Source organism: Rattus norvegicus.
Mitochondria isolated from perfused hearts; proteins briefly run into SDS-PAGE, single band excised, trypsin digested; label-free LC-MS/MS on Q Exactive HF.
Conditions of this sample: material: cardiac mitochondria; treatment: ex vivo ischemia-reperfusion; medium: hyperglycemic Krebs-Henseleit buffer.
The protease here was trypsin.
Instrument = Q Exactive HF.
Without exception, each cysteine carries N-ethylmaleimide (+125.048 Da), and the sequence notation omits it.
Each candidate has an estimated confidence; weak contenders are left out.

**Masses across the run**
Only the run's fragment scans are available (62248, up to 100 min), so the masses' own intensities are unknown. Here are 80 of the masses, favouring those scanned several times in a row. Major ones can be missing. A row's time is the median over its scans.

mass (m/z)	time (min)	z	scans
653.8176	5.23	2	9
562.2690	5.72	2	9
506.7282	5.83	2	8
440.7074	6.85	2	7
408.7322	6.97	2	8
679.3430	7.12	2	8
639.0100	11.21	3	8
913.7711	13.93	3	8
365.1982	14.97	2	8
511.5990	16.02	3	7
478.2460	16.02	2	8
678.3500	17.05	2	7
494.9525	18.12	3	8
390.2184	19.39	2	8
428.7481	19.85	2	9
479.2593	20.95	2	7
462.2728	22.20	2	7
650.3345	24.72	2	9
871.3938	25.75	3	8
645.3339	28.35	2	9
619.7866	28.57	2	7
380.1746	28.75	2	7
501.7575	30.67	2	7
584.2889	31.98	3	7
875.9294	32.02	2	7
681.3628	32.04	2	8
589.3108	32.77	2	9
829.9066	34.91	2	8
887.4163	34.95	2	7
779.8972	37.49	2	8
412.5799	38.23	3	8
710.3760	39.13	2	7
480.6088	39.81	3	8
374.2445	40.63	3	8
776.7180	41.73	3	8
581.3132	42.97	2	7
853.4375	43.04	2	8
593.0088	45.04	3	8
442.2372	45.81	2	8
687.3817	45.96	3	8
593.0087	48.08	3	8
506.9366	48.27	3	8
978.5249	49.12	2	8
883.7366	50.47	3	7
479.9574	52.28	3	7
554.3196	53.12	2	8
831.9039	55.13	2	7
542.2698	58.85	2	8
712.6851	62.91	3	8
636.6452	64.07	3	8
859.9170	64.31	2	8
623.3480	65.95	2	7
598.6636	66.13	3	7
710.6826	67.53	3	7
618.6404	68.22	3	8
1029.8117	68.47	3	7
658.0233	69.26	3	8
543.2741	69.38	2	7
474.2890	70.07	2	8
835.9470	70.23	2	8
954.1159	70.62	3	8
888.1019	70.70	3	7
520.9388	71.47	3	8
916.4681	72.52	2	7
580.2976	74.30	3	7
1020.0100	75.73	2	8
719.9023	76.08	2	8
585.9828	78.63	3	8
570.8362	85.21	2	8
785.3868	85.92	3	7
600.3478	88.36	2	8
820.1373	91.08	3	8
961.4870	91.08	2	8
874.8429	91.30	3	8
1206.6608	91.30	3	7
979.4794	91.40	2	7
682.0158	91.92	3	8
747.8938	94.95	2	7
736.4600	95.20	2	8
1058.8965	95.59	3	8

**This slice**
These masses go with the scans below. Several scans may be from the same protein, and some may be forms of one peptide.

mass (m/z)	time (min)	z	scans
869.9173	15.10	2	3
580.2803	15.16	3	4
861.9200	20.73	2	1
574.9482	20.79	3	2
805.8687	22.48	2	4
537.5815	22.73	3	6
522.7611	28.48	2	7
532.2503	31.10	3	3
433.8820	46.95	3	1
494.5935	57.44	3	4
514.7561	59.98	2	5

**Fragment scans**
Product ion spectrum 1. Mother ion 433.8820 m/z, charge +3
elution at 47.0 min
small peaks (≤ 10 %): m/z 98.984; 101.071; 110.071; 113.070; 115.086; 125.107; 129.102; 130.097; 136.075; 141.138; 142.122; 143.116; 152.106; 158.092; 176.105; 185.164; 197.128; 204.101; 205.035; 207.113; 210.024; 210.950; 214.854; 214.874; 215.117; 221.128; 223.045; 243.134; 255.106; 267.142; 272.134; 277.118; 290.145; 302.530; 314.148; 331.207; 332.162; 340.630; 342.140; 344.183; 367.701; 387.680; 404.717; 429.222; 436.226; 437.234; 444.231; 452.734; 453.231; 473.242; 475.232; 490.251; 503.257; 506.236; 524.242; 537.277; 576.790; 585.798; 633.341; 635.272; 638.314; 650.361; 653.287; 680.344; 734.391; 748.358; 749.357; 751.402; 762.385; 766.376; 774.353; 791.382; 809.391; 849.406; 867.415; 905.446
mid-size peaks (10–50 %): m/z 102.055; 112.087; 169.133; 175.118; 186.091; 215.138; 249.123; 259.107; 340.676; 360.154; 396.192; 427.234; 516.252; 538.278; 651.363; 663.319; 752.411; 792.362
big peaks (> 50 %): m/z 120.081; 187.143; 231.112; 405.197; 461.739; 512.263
Matched peaks: a1 at 102.06 | R-NH3 immonium at 112.09 | F immonium at 120.08 | y1-NH3 at 158.09 | y1 at 175.12 | int. TL-CO at 187.14 | int. TL-H2O at 197.13 | int. TL at 215.14 | int. LE at 243.13 | a2 at 249.12 | b2-H2O at 259.11 | y4²⁺ at 267.14 | y2-H2O at 272.13 | b2 at 277.12 | y2 at 290.15 | y5-NH3²⁺ at 332.16 | y5²⁺ at 340.68 | int. TLE at 344.18 | b3-H2O at 360.15 | y6-H2O²⁺ at 396.19 | y6²⁺ at 405.20 | y3-NH3 at 429.22 | y7-H2O²⁺ at 452.73 | y7-NH3²⁺ at 453.23 | y7²⁺ at 461.74 | b4-H2O at 473.24 | y8-H2O²⁺ at 503.26 | int. FSRD at 506.24 | y8²⁺ at 512.26 | y4-NH3 at 516.25 | y9-H2O²⁺ at 576.79 | y9²⁺ at 585.80 | y5-NH3 at 663.32 | y5 at 680.34 | y6-H2O at 791.38 | y6-NH3 at 792.36 | y6 at 809.39 | y7-NH3 at 905.45
Top candidate: EFTLEFSRDR
Chance of being right: 99%
Source protein: Sarcoplasmic/endoplasmic reticulum calcium ATPase 2 (Atp2a2, P11507) (or a close relative)

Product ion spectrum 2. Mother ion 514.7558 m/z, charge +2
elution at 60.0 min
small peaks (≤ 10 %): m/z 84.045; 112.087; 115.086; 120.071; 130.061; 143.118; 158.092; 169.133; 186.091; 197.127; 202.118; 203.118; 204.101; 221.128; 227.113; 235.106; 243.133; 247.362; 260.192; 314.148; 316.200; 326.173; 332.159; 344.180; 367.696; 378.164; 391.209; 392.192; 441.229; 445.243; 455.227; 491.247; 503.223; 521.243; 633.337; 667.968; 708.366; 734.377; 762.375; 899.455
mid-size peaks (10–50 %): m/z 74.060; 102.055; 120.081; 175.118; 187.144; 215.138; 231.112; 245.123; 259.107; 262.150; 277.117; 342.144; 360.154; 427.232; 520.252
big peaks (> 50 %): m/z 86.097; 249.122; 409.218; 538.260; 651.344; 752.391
Against scan 1, the neutral mass is about 271.13 Da lighter. Recurring here: scan 1's b2 and y1. Moved by the same mass, divided by the ion's charge: scan 1's y5 to 409.22 (y3 here), y6 to 538.26 (y4 here), y7²⁺ to 326.17 (y5²⁺ here).
Matched peaks: T immonium at 74.06 | E-H2O immonium at 84.05 | L/I immonium at 86.10 | a1 at 102.06 | R-NH3 immonium at 112.09 | F immonium at 120.08 | y1-NH3 at 158.09 | y1 at 175.12 | int. TL-CO at 187.14 | int. TL-H2O at 197.13 | int. TL at 215.14 | int. FS at 235.11 | int. LE at 243.13 | y2-NH3 at 245.12 | a2 at 249.12 | b2-H2O at 259.11 | y2 at 262.15 | b2 at 277.12 | y5²⁺ at 326.17 | int. TLE at 344.18 | b3-H2O at 360.15 | y6-H2O²⁺ at 367.70 | b3 at 378.16 | y3-H2O at 391.21 | y3-NH3 at 392.19 | y3 at 409.22 | y7-H2O²⁺ at 441.23 | b4 at 491.25 | y4-H2O at 520.25 | y4 at 538.26 | y5-H2O at 633.34 | y5 at 651.34 | y6-H2O at 734.38 | y6 at 752.39 | y7 at 899.46
Top candidate: EFTLEFSR
Chance of being right: 99%
Source protein: Sarcoplasmic/endoplasmic reticulum calcium ATPase 2 (Atp2a2, P11507) (or a close relative)

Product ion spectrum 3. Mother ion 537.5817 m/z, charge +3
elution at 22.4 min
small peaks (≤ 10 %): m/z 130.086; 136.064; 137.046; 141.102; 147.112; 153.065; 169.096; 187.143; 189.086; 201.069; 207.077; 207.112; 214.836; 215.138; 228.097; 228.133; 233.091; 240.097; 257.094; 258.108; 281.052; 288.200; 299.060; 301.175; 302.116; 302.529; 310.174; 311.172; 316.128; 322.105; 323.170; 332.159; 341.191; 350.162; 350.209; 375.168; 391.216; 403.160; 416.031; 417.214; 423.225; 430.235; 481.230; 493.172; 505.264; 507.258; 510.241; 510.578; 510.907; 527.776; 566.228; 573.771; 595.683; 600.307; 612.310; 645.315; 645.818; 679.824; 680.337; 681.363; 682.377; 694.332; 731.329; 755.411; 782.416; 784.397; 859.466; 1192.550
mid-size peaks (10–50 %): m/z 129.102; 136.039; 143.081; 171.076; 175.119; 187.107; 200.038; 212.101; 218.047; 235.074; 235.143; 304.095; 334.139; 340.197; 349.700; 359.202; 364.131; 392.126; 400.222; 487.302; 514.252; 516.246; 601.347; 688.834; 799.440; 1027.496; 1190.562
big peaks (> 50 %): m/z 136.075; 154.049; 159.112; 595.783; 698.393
Matched peaks: Y immonium at 136.08 | int. SV-CO at 159.11 | int. SV-H2O at 169.10 | b2-CH4SO at 171.08 | y1 at 175.12 | int. SV at 187.11 | a2 at 207.08 | int. PN at 212.10 | b2 at 235.07 | b3-CH4SO at 258.11 | y5²⁺ at 301.18 | b3-H2O at 304.10 | b3 at 322.11 | int. PNK at 340.20 | y3-H2O at 341.19 | y6²⁺ at 349.70 | y3 at 359.20 | int. YC-CO at 364.13 | y7-H2O²⁺ at 391.22 | int. YC at 392.13 | y7²⁺ at 400.22 | b4-H2O at 403.16 | y4 at 487.30 | int. YCT at 493.17 | y8²⁺ at 514.25 | precursor-CH4SO³⁺ at 516.25 | b5-H2O at 566.23 | y9²⁺ at 595.78 | y10²⁺ at 645.32 | y10²⁺ 13C at 645.82 | y11-H2O²⁺ at 679.82 | y6-NH3 at 681.36 | y11²⁺ at 688.83 | y6 at 698.39 | y7-NH3 at 782.42 | y7 at 799.44 | y8 at 1027.50 | y9 at 1190.56
Top candidate: SM(ox)SVYCTPNKPSR
Chance of being right: 99%
Source protein: Sarcoplasmic/endoplasmic reticulum calcium ATPase 2 (Atp2a2, P11507)

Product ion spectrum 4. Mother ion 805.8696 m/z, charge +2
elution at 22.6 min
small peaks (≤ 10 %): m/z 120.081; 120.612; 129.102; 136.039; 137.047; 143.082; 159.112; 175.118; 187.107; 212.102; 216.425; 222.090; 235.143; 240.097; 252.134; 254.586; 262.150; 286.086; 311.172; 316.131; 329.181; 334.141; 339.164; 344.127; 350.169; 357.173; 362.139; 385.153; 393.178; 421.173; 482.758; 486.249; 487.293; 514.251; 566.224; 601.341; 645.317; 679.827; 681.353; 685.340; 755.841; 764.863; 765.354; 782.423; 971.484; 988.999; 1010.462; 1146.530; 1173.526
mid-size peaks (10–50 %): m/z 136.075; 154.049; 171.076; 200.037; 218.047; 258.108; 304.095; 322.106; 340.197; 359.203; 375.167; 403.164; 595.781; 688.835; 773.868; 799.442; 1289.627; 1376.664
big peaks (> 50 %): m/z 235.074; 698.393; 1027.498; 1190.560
Same neutral mass as scan 3, at another charge and at about the same time. Recurring here: scan 3's y6, y7, y8, y8²⁺, y9, y9²⁺, y10²⁺ and y11²⁺.
Matched peaks: Y immonium at 136.08 | int. SV-CO at 159.11 | b2-CH4SO at 171.08 | y1 at 175.12 | int. SV at 187.11 | int. PN at 212.10 | b2 at 235.07 | b3-CH4SO at 258.11 | y2 at 262.15 | b3-H2O at 304.10 | int. M(ox)SV-H2O at 316.13 | b3 at 322.11 | int. M(ox)SV at 334.14 | int. PNK at 340.20 | int. SVY at 350.17 | b4-CH4SO at 357.17 | y3 at 359.20 | a4 at 393.18 | b4-H2O at 403.16 | b4 at 421.17 | y4 at 487.29 | y8²⁺ at 514.25 | b5-H2O at 566.22 | y9²⁺ at 595.78 | y5 at 601.34 | y10²⁺ at 645.32 | y11-H2O²⁺ at 679.83 | y11²⁺ at 688.84 | y6 at 698.39 | precursor-CH4SO²⁺ at 773.87 | y7 at 799.44 | y8-NH3 at 1010.46 | y8 at 1027.50 | y9-NH3 at 1173.53 | y9 at 1190.56 | y10 at 1289.63 | y11 at 1376.66
Top candidate: SM(ox)SVYCTPNKPSR
Chance of being right: 99%
Source protein: Sarcoplasmic/endoplasmic reticulum calcium ATPase 2 (Atp2a2, P11507)

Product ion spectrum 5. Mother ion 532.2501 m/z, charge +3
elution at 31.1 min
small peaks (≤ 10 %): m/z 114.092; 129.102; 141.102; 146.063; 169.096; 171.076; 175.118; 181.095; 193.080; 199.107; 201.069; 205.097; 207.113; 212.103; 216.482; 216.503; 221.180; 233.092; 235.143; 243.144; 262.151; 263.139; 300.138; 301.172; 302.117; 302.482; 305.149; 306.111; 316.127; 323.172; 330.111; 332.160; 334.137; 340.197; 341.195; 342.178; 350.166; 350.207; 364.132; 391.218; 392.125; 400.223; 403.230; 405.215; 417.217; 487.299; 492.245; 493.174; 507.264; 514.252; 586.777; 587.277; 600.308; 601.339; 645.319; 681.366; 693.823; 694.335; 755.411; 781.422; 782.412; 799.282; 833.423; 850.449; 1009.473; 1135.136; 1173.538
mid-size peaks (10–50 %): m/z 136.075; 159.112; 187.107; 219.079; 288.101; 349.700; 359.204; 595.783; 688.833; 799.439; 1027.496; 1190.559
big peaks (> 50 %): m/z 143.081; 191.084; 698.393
Compared with scan 3, this peptide measures about 15.99 Da lighter. Shared peaks include scan 3's y7, y7²⁺, y8, y8²⁺, y9, y9²⁺, y10²⁺ and y11²⁺. Moved by the same mass: scan 3's b2 to 219.08, b3 to 306.11.
Matched peaks: Y immonium at 136.08 | int. SV-CO at 159.11 | int. SV-H2O at 169.10 | y1 at 175.12 | int. TP-H2O at 181.10 | int. SV at 187.11 | a2 at 191.08 | int. TP at 199.11 | b2-H2O at 201.07 | int. PN at 212.10 | b2 at 219.08 | int. VY-CO at 235.14 | int. NK at 243.14 | y2 at 262.15 | int. VY at 263.14 | b3-H2O at 288.10 | y5²⁺ at 301.17 | int. CT-CO at 302.12 | b3 at 306.11 | int. CT at 330.11 | int. PNK at 340.20 | y3-H2O at 341.20 | y3-NH3 at 342.18 | y6²⁺ at 349.70 | y3 at 359.20 | int. YC-CO at 364.13 | y7-H2O²⁺ at 391.22 | int. YC at 392.13 | y7²⁺ at 400.22 | y4 at 487.30 | int. YCT at 493.17 | y8²⁺ at 514.25 | y9-H2O²⁺ at 586.78 | y9²⁺ at 595.78 | y5 at 601.34 | y10²⁺ at 645.32 | y6-NH3 at 681.37 | y11²⁺ at 688.83 | y6 at 698.39 | y7-NH3 at 782.41 | y7 at 799.44 | y8 at 1027.50 | y9-NH3 at 1173.54 | y9 at 1190.56
Top candidate: SMSVYCTPNKPSR
Chance of being right: 99%
Source protein: Sarcoplasmic/endoplasmic reticulum calcium ATPase 2 (Atp2a2, P11507)

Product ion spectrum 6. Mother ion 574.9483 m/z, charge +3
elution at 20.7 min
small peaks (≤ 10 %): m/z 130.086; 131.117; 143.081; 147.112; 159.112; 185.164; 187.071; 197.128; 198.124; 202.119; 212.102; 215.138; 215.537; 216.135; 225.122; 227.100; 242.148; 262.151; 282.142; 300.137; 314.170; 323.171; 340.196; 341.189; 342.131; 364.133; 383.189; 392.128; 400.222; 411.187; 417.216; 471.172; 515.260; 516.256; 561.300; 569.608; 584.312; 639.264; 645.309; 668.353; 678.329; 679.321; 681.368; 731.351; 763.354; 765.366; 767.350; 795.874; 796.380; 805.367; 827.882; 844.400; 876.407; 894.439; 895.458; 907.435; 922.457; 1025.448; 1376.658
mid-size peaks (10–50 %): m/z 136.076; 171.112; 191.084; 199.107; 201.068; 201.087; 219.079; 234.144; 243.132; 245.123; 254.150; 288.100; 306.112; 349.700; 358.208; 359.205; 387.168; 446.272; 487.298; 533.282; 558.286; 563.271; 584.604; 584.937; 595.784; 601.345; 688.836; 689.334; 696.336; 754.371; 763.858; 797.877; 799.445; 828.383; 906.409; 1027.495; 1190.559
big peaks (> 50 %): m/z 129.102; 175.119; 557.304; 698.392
Compared with scan 5, this peptide measures about 128.09 Da heavier. The peaks in common include that scan's y6²⁺, y7, y7²⁺, y8, y9, y9²⁺, y10²⁺ and y11²⁺.
Matched peaks: Y immonium at 136.08 | y1 at 175.12 | int. SM-CO at 191.08 | b2-H2O at 198.12 | b2-NH3 at 199.11 | int. SM-H2O at 201.07 | int. PN at 212.10 | b2 at 216.14 | int. SM at 219.08 | y2-NH3 at 245.12 | y2 at 262.15 | int. SMS-H2O at 288.10 | int. SMS at 306.11 | int. PNK at 340.20 | y3-H2O at 341.19 | y6²⁺ at 349.70 | y3 at 359.21 | int. YC-CO at 364.13 | int. YC at 392.13 | y7²⁺ at 400.22 | y4 at 487.30 | b5-H2O at 515.26 | b5-NH3 at 516.26 | b5 at 533.28 | y5-NH3 at 584.31 | y9²⁺ at 595.78 | y5 at 601.35 | y10²⁺ at 645.31 | b6-H2O at 678.33 | b6-NH3 at 679.32 | y6-NH3 at 681.37 | y11²⁺ at 688.84 | y11²⁺ 13C at 689.33 | b6 at 696.34 | y6 at 698.39 | b12²⁺ at 731.35 | y13²⁺ at 797.88 | y7 at 799.45 | b8 at 1025.45 | y8 at 1027.50 | y9 at 1190.56 | y11 at 1376.66
Top candidate: KSMSVYCTPNKPSR
Chance of being right: 99%
Source protein: Sarcoplasmic/endoplasmic reticulum calcium ATPase 2 (Atp2a2, P11507)

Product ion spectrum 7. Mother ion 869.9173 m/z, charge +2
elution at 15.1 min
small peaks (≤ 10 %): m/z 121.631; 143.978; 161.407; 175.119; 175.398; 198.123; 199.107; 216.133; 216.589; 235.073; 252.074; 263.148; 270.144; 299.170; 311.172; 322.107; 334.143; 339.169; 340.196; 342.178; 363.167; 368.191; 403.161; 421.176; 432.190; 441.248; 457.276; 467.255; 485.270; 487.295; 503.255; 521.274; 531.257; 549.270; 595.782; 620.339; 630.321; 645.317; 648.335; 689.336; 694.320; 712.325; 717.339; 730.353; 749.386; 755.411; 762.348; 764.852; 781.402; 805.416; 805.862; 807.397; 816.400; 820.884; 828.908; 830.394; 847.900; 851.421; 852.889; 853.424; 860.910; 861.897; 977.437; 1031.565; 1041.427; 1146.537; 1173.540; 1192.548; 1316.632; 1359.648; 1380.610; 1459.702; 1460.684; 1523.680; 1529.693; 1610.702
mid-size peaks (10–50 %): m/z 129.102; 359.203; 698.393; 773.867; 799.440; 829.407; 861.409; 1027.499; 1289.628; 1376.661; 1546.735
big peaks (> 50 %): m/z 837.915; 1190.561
Relative to scan 6, the neutral mass is about 16.00 Da heavier. Shared peaks include that scan's y4, y6, y7, y8, y9, y9²⁺, y10²⁺ and y11. Moved by the same mass, divided by the ion's charge: scan 6's b5 to 549.27, b6 to 712.33, b8 to 1041.43, y13²⁺ to 805.86.
Matched peaks: y1 at 175.12 | b2-H2O at 198.12 | b2-NH3 at 199.11 | b2 at 216.13 | int. SM(ox) at 235.07 | b3-CH4SO at 299.17 | int. SM(ox)S at 322.11 | int. M(ox)SV at 334.14 | int. PNK at 340.20 | y3-NH3 at 342.18 | y3 at 359.20 | b3 at 363.17 | int. SM(ox)SV at 421.18 | b4-H2O at 432.19 | b5-CH4SO at 485.27 | y4 at 487.30 | a5 at 521.27 | b5-H2O at 531.26 | b5 at 549.27 | y9²⁺ at 595.78 | y10²⁺ at 645.32 | b6-CH4SO at 648.34 | b6-H2O at 694.32 | y6 at 698.39 | b6 at 712.33 | y12-CH4SO²⁺ at 730.35 | y12²⁺ at 762.35 | b13-H2O²⁺ at 773.87 | y7 at 799.44 | y13²⁺ at 805.86 | precursor-CH4SO²⁺ at 837.92 | precursor-H2O²⁺ at 860.91 | precursor-NH3²⁺ at 861.41 | b8-CH4SO at 977.44 | y8 at 1027.50 | b8 at 1041.43 | y9-NH3 at 1173.54 | y9 at 1190.56 | y10 at 1289.63 | b11-CH4SO at 1316.63 | y11-NH3 at 1359.65 | y11 at 1376.66 | b11 at 1380.61 | y12 at 1523.68 | y13 at 1610.70
Top candidate: KSM(ox)SVYCTPNKPSR
Chance of being right: 99%
Source protein: Sarcoplasmic/endoplasmic reticulum calcium ATPase 2 (Atp2a2, P11507)

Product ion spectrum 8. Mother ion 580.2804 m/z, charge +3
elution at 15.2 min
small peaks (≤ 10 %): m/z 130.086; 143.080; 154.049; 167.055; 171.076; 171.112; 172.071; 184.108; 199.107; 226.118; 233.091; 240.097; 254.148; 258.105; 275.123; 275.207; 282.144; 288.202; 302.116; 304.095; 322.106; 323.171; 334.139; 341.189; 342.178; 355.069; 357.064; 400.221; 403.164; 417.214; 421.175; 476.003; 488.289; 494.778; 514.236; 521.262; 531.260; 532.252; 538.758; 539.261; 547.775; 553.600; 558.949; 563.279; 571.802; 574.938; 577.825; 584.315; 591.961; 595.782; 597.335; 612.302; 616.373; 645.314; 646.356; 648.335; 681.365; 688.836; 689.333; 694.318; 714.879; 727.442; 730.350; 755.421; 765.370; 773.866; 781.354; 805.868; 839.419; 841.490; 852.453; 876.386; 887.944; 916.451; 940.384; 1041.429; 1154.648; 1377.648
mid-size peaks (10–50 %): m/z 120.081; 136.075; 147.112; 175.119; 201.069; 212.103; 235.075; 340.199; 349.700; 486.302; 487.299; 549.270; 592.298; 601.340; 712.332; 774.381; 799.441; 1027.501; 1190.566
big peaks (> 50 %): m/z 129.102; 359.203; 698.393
Same neutral mass as scan 7, in a different charge state and at about the same time. The peaks in common include that scan's y4, y6, y7, y8, y9, y9²⁺, y10²⁺ and y13²⁺.
Matched peaks: Y immonium at 136.08 | y1 at 175.12 | int. PN-CO at 184.11 | b2-NH3 at 199.11 | int. PN at 212.10 | int. SM(ox) at 235.08 | int. SM(ox)S-H2O at 304.10 | int. SM(ox)S at 322.11 | int. PNK at 340.20 | y3-H2O at 341.19 | y3-NH3 at 342.18 | y6²⁺ at 349.70 | y3 at 359.20 | y7²⁺ at 400.22 | int. SM(ox)SV at 421.18 | y4 at 487.30 | b5-H2O at 531.26 | b5 at 549.27 | precursor-CH4SO³⁺ at 558.95 | y5-NH3 at 584.32 | y9²⁺ at 595.78 | y5 at 601.34 | y10²⁺ at 645.31 | b6-CH4SO at 648.34 | y6-NH3 at 681.37 | y11²⁺ at 688.84 | y11²⁺ 13C at 689.33 | b6-H2O at 694.32 | y6 at 698.39 | b6 at 712.33 | y13-CH4SO²⁺ at 773.87 | y7 at 799.44 | y13²⁺ at 805.87 | b7-CH4SO at 876.39 | b7 at 940.38 | y8 at 1027.50 | b8 at 1041.43 | y9 at 1190.57
Top candidate: KSM(ox)SVYCTPNKPSR
Chance of being right: 99%
Source protein: Sarcoplasmic/endoplasmic reticulum calcium ATPase 2 (Atp2a2, P11507)

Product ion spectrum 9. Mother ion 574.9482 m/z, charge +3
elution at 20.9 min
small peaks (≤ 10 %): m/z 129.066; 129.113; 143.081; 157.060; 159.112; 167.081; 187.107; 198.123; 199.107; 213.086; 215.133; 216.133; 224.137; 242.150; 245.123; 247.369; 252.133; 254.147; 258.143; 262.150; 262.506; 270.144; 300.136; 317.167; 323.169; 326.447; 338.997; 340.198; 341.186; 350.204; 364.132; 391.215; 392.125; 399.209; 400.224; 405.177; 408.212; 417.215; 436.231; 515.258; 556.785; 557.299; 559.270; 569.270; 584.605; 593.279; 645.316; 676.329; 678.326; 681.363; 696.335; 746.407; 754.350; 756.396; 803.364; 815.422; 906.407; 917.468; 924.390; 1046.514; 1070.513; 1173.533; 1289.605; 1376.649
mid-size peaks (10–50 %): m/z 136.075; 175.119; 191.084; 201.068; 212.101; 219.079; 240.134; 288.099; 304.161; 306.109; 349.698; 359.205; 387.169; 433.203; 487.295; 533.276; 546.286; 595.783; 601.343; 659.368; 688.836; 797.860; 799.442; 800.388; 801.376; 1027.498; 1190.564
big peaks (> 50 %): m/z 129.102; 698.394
Same precursor as scan 6 and at about the same time. The peaks in common include that scan's y7²⁺, y8, y9, y9²⁺, y10²⁺, y11, y11²⁺ and y13²⁺.
Matched peaks: R immonium at 129.11 | Y immonium at 136.08 | int. SV-CO at 159.11 | y1 at 175.12 | int. SV at 187.11 | int. SM-CO at 191.08 | b2-H2O at 198.12 | b2-NH3 at 199.11 | int. SM-H2O at 201.07 | int. PN at 212.10 | b2 at 216.13 | int. SM at 219.08 | y2-NH3 at 245.12 | y2 at 262.15 | int. SMS-H2O at 288.10 | int. SMS at 306.11 | int. PNK at 340.20 | y6-NH3²⁺ at 341.19 | y6²⁺ at 349.70 | y3 at 359.21 | int. YC-CO at 364.13 | y7-H2O²⁺ at 391.22 | int. YC at 392.13 | y7²⁺ at 400.22 | int. SMSV at 405.18 | y4 at 487.30 | b5-H2O at 515.26 | b5 at 533.28 | precursor-NH3³⁺ at 569.27 | y9²⁺ at 595.78 | y5 at 601.34 | y10²⁺ at 645.32 | b6-H2O at 678.33 | y6-NH3 at 681.36 | y11²⁺ at 688.84 | b6 at 696.34 | y6 at 698.39 | y12²⁺ at 754.35 | y13²⁺ at 797.86 | y7 at 799.44 | b7 at 924.39 | y8 at 1027.50 | y9-NH3 at 1173.53 | y9 at 1190.56 | y10 at 1289.61 | y11 at 1376.65
Top candidate: KSMSVYCTPNKPSR
Chance of being right: 99%
Source protein: Sarcoplasmic/endoplasmic reticulum calcium ATPase 2 (Atp2a2, P11507)

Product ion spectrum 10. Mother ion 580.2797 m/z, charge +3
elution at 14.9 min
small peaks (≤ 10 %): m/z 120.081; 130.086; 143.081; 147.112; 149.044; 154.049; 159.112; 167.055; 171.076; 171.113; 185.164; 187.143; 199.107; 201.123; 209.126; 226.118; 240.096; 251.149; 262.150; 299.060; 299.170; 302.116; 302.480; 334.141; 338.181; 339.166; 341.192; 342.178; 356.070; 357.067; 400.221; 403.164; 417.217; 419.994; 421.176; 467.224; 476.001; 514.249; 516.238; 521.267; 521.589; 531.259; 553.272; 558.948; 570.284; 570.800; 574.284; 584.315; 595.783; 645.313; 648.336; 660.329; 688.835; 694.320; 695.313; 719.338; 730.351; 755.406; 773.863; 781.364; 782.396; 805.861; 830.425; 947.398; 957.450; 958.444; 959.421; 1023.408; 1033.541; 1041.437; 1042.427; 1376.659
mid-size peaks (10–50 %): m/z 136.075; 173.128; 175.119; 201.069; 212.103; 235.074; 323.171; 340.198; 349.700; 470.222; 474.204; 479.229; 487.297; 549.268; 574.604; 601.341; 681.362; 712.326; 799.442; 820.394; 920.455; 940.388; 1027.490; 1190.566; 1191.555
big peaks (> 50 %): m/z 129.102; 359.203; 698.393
The same precursor as scan 8 and at about the same time. Shared peaks include scan 8's y7, y7²⁺, y8, y9, y9²⁺, y10²⁺, y11²⁺ and y13²⁺.
Matched peaks: Y immonium at 136.08 | y1 at 175.12 | b2-NH3 at 199.11 | int. PN at 212.10 | int. SM(ox) at 235.07 | y2 at 262.15 | b3-CH4SO at 299.17 | int. M(ox)SV at 334.14 | int. PNK at 340.20 | y3-H2O at 341.19 | y3-NH3 at 342.18 | y6²⁺ at 349.70 | y3 at 359.20 | y7²⁺ at 400.22 | int. SM(ox)SV at 421.18 | y4 at 487.30 | y8²⁺ at 514.25 | b5-H2O at 531.26 | b5 at 549.27 | precursor-CH4SO³⁺ at 558.95 | precursor-NH3³⁺ at 574.60 | y5-NH3 at 584.32 | y9²⁺ at 595.78 | y5 at 601.34 | y10²⁺ at 645.31 | b6-CH4SO at 648.34 | y6-NH3 at 681.36 | y11²⁺ at 688.84 | b6-H2O at 694.32 | b6-NH3 at 695.31 | y6 at 698.39 | b6 at 712.33 | b13-H2O²⁺ at 773.86 | y7 at 799.44 | y13²⁺ at 805.86 | b7 at 940.39 | y8 at 1027.49 | b8 at 1041.44 | y9 at 1190.57 | y11 at 1376.66
Top candidate: KSM(ox)SVYCTPNKPSR
Chance of being right: 99%
Source protein: Sarcoplasmic/endoplasmic reticulum calcium ATPase 2 (Atp2a2, P11507)

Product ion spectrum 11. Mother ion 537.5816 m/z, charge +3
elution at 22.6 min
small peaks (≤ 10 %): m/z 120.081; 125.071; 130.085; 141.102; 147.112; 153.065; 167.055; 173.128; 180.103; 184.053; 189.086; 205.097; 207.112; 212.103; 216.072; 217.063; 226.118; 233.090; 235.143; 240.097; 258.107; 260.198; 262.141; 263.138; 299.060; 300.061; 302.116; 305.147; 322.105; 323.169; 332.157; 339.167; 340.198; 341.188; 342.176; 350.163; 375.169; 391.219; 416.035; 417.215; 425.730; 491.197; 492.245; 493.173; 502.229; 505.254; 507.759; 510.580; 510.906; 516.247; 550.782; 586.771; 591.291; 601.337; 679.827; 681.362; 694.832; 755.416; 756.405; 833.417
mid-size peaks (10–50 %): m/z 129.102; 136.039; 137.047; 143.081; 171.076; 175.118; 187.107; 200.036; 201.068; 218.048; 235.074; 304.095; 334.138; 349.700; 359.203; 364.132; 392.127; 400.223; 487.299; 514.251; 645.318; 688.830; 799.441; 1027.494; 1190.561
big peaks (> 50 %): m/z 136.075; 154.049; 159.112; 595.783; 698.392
Same precursor as scan 3 and at about the same time. Recurring here: that scan's y7, y7²⁺, y8, y8²⁺, y9, y9²⁺, y10²⁺ and y11²⁺.
Matched peaks: Y immonium at 136.08 | int. SV-CO at 159.11 | b2-CH4SO at 171.08 | y1 at 175.12 | y3²⁺ at 180.10 | int. SV at 187.11 | int. PN at 212.10 | b2-H2O at 217.06 | b2 at 235.07 | int. VY-CO at 235.14 | b3-CH4SO at 258.11 | int. VY at 263.14 | b3-H2O at 304.10 | b3 at 322.11 | int. PNK at 340.20 | y3-NH3 at 342.18 | y6²⁺ at 349.70 | y3 at 359.20 | int. YC-CO at 364.13 | y7-H2O²⁺ at 391.22 | int. YC at 392.13 | y7²⁺ at 400.22 | y4 at 487.30 | int. VYC at 491.20 | int. YCT at 493.17 | y8²⁺ at 514.25 | precursor-CH4SO³⁺ at 516.25 | y9²⁺ at 595.78 | y5 at 601.34 | y10²⁺ at 645.32 | y11-H2O²⁺ at 679.83 | y6-NH3 at 681.36 | y11²⁺ at 688.83 | y6 at 698.39 | y7 at 799.44 | y8 at 1027.49 | y9 at 1190.56
Top candidate: SM(ox)SVYCTPNKPSR
Chance of being right: 99%
Source protein: Sarcoplasmic/endoplasmic reticulum calcium ATPase 2 (Atp2a2, P11507)

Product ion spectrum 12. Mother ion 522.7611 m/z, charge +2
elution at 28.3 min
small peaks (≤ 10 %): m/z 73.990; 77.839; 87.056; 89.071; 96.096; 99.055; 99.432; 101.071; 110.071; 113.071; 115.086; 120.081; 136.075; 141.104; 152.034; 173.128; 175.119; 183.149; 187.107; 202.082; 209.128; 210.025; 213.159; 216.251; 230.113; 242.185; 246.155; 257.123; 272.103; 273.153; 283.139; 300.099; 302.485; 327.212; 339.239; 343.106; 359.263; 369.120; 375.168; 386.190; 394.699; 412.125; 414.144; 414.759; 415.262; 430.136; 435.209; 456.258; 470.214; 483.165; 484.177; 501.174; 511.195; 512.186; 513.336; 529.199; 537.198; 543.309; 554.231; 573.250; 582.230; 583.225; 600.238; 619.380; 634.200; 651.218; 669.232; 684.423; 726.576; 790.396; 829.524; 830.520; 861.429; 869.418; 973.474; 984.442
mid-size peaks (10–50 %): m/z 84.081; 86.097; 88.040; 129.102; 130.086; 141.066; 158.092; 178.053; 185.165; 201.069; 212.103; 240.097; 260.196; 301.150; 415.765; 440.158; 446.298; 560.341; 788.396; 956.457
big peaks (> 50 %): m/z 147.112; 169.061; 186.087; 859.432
Matched peaks: K-NH3 immonium at 84.08 | L/I immonium at 86.10 | N immonium at 87.06 | y1-H2O at 129.10 | y1-NH3 at 130.09 | y1 at 147.11 | a2 at 158.09 | b2-NH3 at 169.06 | int. VI-CO at 185.17 | b2 at 186.09 | int. SV at 187.11 | int. NS at 202.08 | int. VI at 213.16 | b3-NH3 at 240.10 | y2-H2O at 242.19 | b3 at 257.12 | y2 at 260.20 | int. AC-CO at 272.10 | int. NSV-H2O at 283.14 | int. AC at 300.10 | int. NSV at 301.15 | int. CN at 343.11 | y3 at 359.26 | y6-NH3²⁺ at 386.19 | y6²⁺ at 394.70 | int. CNS-H2O at 412.13 | int. NAC at 414.14 | int. CNS at 430.14 | y4 at 446.30 | int. ACNS at 501.17 | y5-NH3 at 543.31 | y5 at 560.34 | b6-NH3 at 669.23 | y6 at 788.40 | y7 at 859.43 | y8-NH3 at 956.46 | y8 at 973.47
Top candidate: ANACNSVIK
Chance of being right: 99%
Source protein: Sarcoplasmic/endoplasmic reticulum calcium ATPase 2 (Atp2a2, P11507)

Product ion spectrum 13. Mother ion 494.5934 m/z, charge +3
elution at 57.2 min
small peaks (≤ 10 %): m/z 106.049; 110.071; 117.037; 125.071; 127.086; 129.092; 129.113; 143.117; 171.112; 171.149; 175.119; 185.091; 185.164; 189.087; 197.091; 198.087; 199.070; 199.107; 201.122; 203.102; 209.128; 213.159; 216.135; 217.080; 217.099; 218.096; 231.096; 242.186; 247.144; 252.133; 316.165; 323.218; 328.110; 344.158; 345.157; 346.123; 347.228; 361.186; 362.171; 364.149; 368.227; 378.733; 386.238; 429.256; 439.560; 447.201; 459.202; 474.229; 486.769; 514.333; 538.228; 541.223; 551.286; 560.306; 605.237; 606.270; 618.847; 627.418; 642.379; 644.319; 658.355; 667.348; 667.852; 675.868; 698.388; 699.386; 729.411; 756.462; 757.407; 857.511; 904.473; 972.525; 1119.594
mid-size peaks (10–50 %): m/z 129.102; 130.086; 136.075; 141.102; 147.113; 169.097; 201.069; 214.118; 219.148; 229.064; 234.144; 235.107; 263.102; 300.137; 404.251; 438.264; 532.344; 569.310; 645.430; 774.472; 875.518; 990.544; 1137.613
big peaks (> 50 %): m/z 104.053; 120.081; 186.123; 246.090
Matched peaks: M immonium at 104.05 | F immonium at 120.08 | y1-H2O at 129.10 | y1-NH3 at 130.09 | int. GL-CO at 143.12 | y1 at 147.11 | int. GL at 171.11 | int. KG at 186.12 | int. DT-CO at 189.09 | int. DT-H2O at 199.07 | int. LS at 201.12 | int. TE-CO at 203.10 | int. NV at 214.12 | y2-H2O at 216.14 | int. DT at 217.08 | a2 at 218.10 | int. VF-CO at 219.15 | b2-NH3 at 229.06 | int. TE at 231.10 | y2 at 234.14 | int. FD-CO at 235.11 | int. LK at 242.19 | b2 at 246.09 | int. VF at 247.14 | int. FD at 263.10 | y6²⁺ at 323.22 | b3 at 345.16 | int. DTE at 346.12 | y3 at 347.23 | int. NVF at 361.19 | int. VFD at 362.17 | int. FDT at 364.15 | y7-H2O²⁺ at 378.73 | y4-H2O at 386.24 | y4 at 404.25 | y8-H2O²⁺ at 429.26 | y8²⁺ at 438.26 | y9-H2O²⁺ at 486.77 | y5-H2O at 514.33 | y5 at 532.34 | y10-H2O²⁺ at 560.31 | y10²⁺ at 569.31 | y11²⁺ at 618.85 | y6-H2O at 627.42 | y6 at 645.43 | y12-NH3²⁺ at 667.35 | y12-NH3²⁺ 13C at 667.85 | y12²⁺ at 675.87 | y7-H2O at 756.46 | y7 at 774.47 | y8-H2O at 857.51 | y8 at 875.52 | y9 at 990.54 | y10-H2O at 1119.59 | y10 at 1137.61
Top candidate: MNVFDTELKGLSK
Chance of being right: 99%
Source protein: Sarcoplasmic/endoplasmic reticulum calcium ATPase 2 (Atp2a2, P11507)

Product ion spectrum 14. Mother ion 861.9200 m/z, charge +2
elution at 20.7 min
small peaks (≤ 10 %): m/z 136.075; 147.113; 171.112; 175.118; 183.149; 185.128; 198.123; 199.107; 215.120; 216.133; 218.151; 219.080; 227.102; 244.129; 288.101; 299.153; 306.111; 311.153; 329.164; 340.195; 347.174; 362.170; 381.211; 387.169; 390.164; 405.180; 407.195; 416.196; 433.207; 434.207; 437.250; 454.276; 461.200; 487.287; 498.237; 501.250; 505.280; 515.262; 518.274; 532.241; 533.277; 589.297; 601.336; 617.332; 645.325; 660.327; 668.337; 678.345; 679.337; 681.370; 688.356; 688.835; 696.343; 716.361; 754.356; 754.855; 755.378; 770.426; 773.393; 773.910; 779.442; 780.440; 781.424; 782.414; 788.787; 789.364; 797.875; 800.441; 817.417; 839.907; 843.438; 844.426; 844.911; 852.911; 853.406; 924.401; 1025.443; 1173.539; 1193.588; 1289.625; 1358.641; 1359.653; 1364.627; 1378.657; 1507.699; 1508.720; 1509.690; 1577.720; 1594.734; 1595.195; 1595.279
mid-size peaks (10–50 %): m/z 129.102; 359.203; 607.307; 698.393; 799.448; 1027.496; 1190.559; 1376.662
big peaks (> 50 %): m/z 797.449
Same neutral mass as scan 6, at another charge and at about the same time. The peaks in common include scan 6's y6, y7, y8, y9, y10²⁺, y11, y11²⁺ and y13²⁺.
Matched peaks: Y immonium at 136.08 | y1 at 175.12 | b2-H2O at 198.12 | b2-NH3 at 199.11 | b2 at 216.13 | int. SM at 219.08 | int. SMS-H2O at 288.10 | int. SMS at 306.11 | b3-H2O at 329.16 | int. PNK at 340.20 | b3 at 347.17 | y3 at 359.20 | int. SMSV at 405.18 | b4-H2O at 416.20 | b4 at 434.21 | int. PNKP at 437.25 | a5 at 505.28 | b5-H2O at 515.26 | b5 at 533.28 | y5 at 601.34 | y10²⁺ at 645.33 | y6-NH3 at 681.37 | y11²⁺ at 688.84 | b6 at 696.34 | y6 at 698.39 | y12²⁺ at 754.36 | y12²⁺ 13C at 754.86 | y7-H2O at 781.42 | y7-NH3 at 782.41 | y13-NH3²⁺ at 789.36 | y13²⁺ at 797.88 | y7 at 799.45 | precursor-H2O²⁺ at 852.91 | precursor-NH3²⁺ at 853.41 | b7 at 924.40 | b8 at 1025.44 | y8 at 1027.50 | y9-NH3 at 1173.54 | y9 at 1190.56 | y10 at 1289.63 | y11-H2O at 1358.64 | y11-NH3 at 1359.65 | b11 at 1364.63 | y11 at 1376.66 | y12 at 1507.70 | y13-NH3 at 1577.72 | y13 at 1594.73
Top candidate: KSMSVYCTPNKPSR
Chance of being right: 99%
Source protein: Sarcoplasmic/endoplasmic reticulum calcium ATPase 2 (Atp2a2, P11507)

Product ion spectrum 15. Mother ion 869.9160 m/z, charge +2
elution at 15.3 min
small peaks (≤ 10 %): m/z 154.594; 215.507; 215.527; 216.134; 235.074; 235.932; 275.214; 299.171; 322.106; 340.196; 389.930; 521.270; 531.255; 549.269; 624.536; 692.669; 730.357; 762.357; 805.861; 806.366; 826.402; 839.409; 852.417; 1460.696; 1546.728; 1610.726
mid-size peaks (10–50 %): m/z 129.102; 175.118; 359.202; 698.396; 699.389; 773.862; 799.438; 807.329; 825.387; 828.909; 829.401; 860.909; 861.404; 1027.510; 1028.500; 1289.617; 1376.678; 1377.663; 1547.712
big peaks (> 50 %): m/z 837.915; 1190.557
Same neutral mass as scan 10, at another charge and at about the same time. Recurring here: scan 10's y1, y3, y6, y7, y8, y9, y11 and y13²⁺.
Matched peaks: y1 at 175.12 | b2 at 216.13 | int. SM(ox) at 235.07 | b3-CH4SO at 299.17 | int. SM(ox)S at 322.11 | int. PNK at 340.20 | y3 at 359.20 | a5 at 521.27 | b5-H2O at 531.26 | b5 at 549.27 | y6 at 698.40 | y12-CH4SO²⁺ at 730.36 | y12²⁺ at 762.36 | b13-H2O²⁺ at 773.86 | y7 at 799.44 | y13²⁺ at 805.86 | y13²⁺ 13C at 806.37 | precursor-CH4SO²⁺ at 837.92 | precursor-H2O²⁺ at 860.91 | precursor-NH3²⁺ at 861.40 | y8 at 1027.51 | y9 at 1190.56 | y10 at 1289.62 | y11 at 1376.68 | b13-H2O at 1546.73 | b13-NH3 at 1547.71 | y13 at 1610.73
Top candidate: KSM(ox)SVYCTPNKPSR
Chance of being right: 99%
Source protein: Sarcoplasmic/endoplasmic reticulum calcium ATPase 2 (Atp2a2, P11507)

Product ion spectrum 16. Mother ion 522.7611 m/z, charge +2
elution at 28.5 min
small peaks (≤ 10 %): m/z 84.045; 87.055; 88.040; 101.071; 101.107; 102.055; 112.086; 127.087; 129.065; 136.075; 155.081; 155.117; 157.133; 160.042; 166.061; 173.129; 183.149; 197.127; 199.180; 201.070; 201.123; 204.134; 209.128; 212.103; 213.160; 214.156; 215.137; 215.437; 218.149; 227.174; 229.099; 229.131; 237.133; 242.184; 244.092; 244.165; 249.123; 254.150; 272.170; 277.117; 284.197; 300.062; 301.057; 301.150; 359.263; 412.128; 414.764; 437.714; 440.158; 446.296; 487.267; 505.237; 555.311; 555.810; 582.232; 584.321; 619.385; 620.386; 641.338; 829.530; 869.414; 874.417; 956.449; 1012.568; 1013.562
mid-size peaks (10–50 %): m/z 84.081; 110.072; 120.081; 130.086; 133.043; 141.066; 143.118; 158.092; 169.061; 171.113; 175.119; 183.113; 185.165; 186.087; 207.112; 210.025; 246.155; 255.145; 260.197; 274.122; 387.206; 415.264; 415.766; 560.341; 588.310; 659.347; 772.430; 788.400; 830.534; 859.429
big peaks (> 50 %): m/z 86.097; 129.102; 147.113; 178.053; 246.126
Same precursor as scan 12 and at about the same time. The peaks in common include scan 12's b2, y1, y2, y3, y4, y5, y6 and y7.
Matched peaks: K-NH3 immonium at 84.08 | L/I immonium at 86.10 | N immonium at 87.06 | K immonium at 101.11 | y1-H2O at 129.10 | y1-NH3 at 130.09 | y1 at 147.11 | a2 at 158.09 | b2-NH3 at 169.06 | b2 at 186.09 | y4-NH3²⁺ at 215.14 | a3 at 229.13 | y2 at 260.20 | int. NSV at 301.15 | y3 at 359.26 | y4 at 446.30 | y5 at 560.34 | y6 at 788.40 | y7 at 859.43 | y8-NH3 at 956.45
Top candidate: ANACNSVIK
Chance of being right: 99%
Source protein: Sarcoplasmic/endoplasmic reticulum calcium ATPase 2 (Atp2a2, P11507)

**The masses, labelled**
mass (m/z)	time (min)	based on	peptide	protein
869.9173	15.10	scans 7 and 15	KSM(ox)SVYCTPNKPSR	Atp2a2
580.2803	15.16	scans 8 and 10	KSM(ox)SVYCTPNKPSR	Atp2a2
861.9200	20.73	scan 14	KSMSVYCTPNKPSR	Atp2a2
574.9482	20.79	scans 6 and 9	KSMSVYCTPNKPSR	Atp2a2
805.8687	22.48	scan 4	SM(ox)SVYCTPNKPSR	Atp2a2
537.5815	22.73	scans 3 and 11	SM(ox)SVYCTPNKPSR	Atp2a2
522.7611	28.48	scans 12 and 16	ANACNSVIK	Atp2a2
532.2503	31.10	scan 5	SMSVYCTPNKPSR	Atp2a2
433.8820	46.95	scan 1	EFTLEFSRDR	Atp2a2 (or a close relative)
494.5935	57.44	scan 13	MNVFDTELKGLSK	Atp2a2
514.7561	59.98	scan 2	EFTLEFSR	Atp2a2 (or a close relative)

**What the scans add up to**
- Scans 1, 2, 3, 4, 5, 6, 7, 8, 9, 10, 11, 12, 13, 14, 15 and 16: 6 peptides of Sarcoplasmic/endoplasmic reticulum calcium ATPase 2 (Atp2a2, P11507). These scans cover residues 452-464, 468-476 and 482-505 of its 1043 residues. 2 of the peptides could also come from a close relative.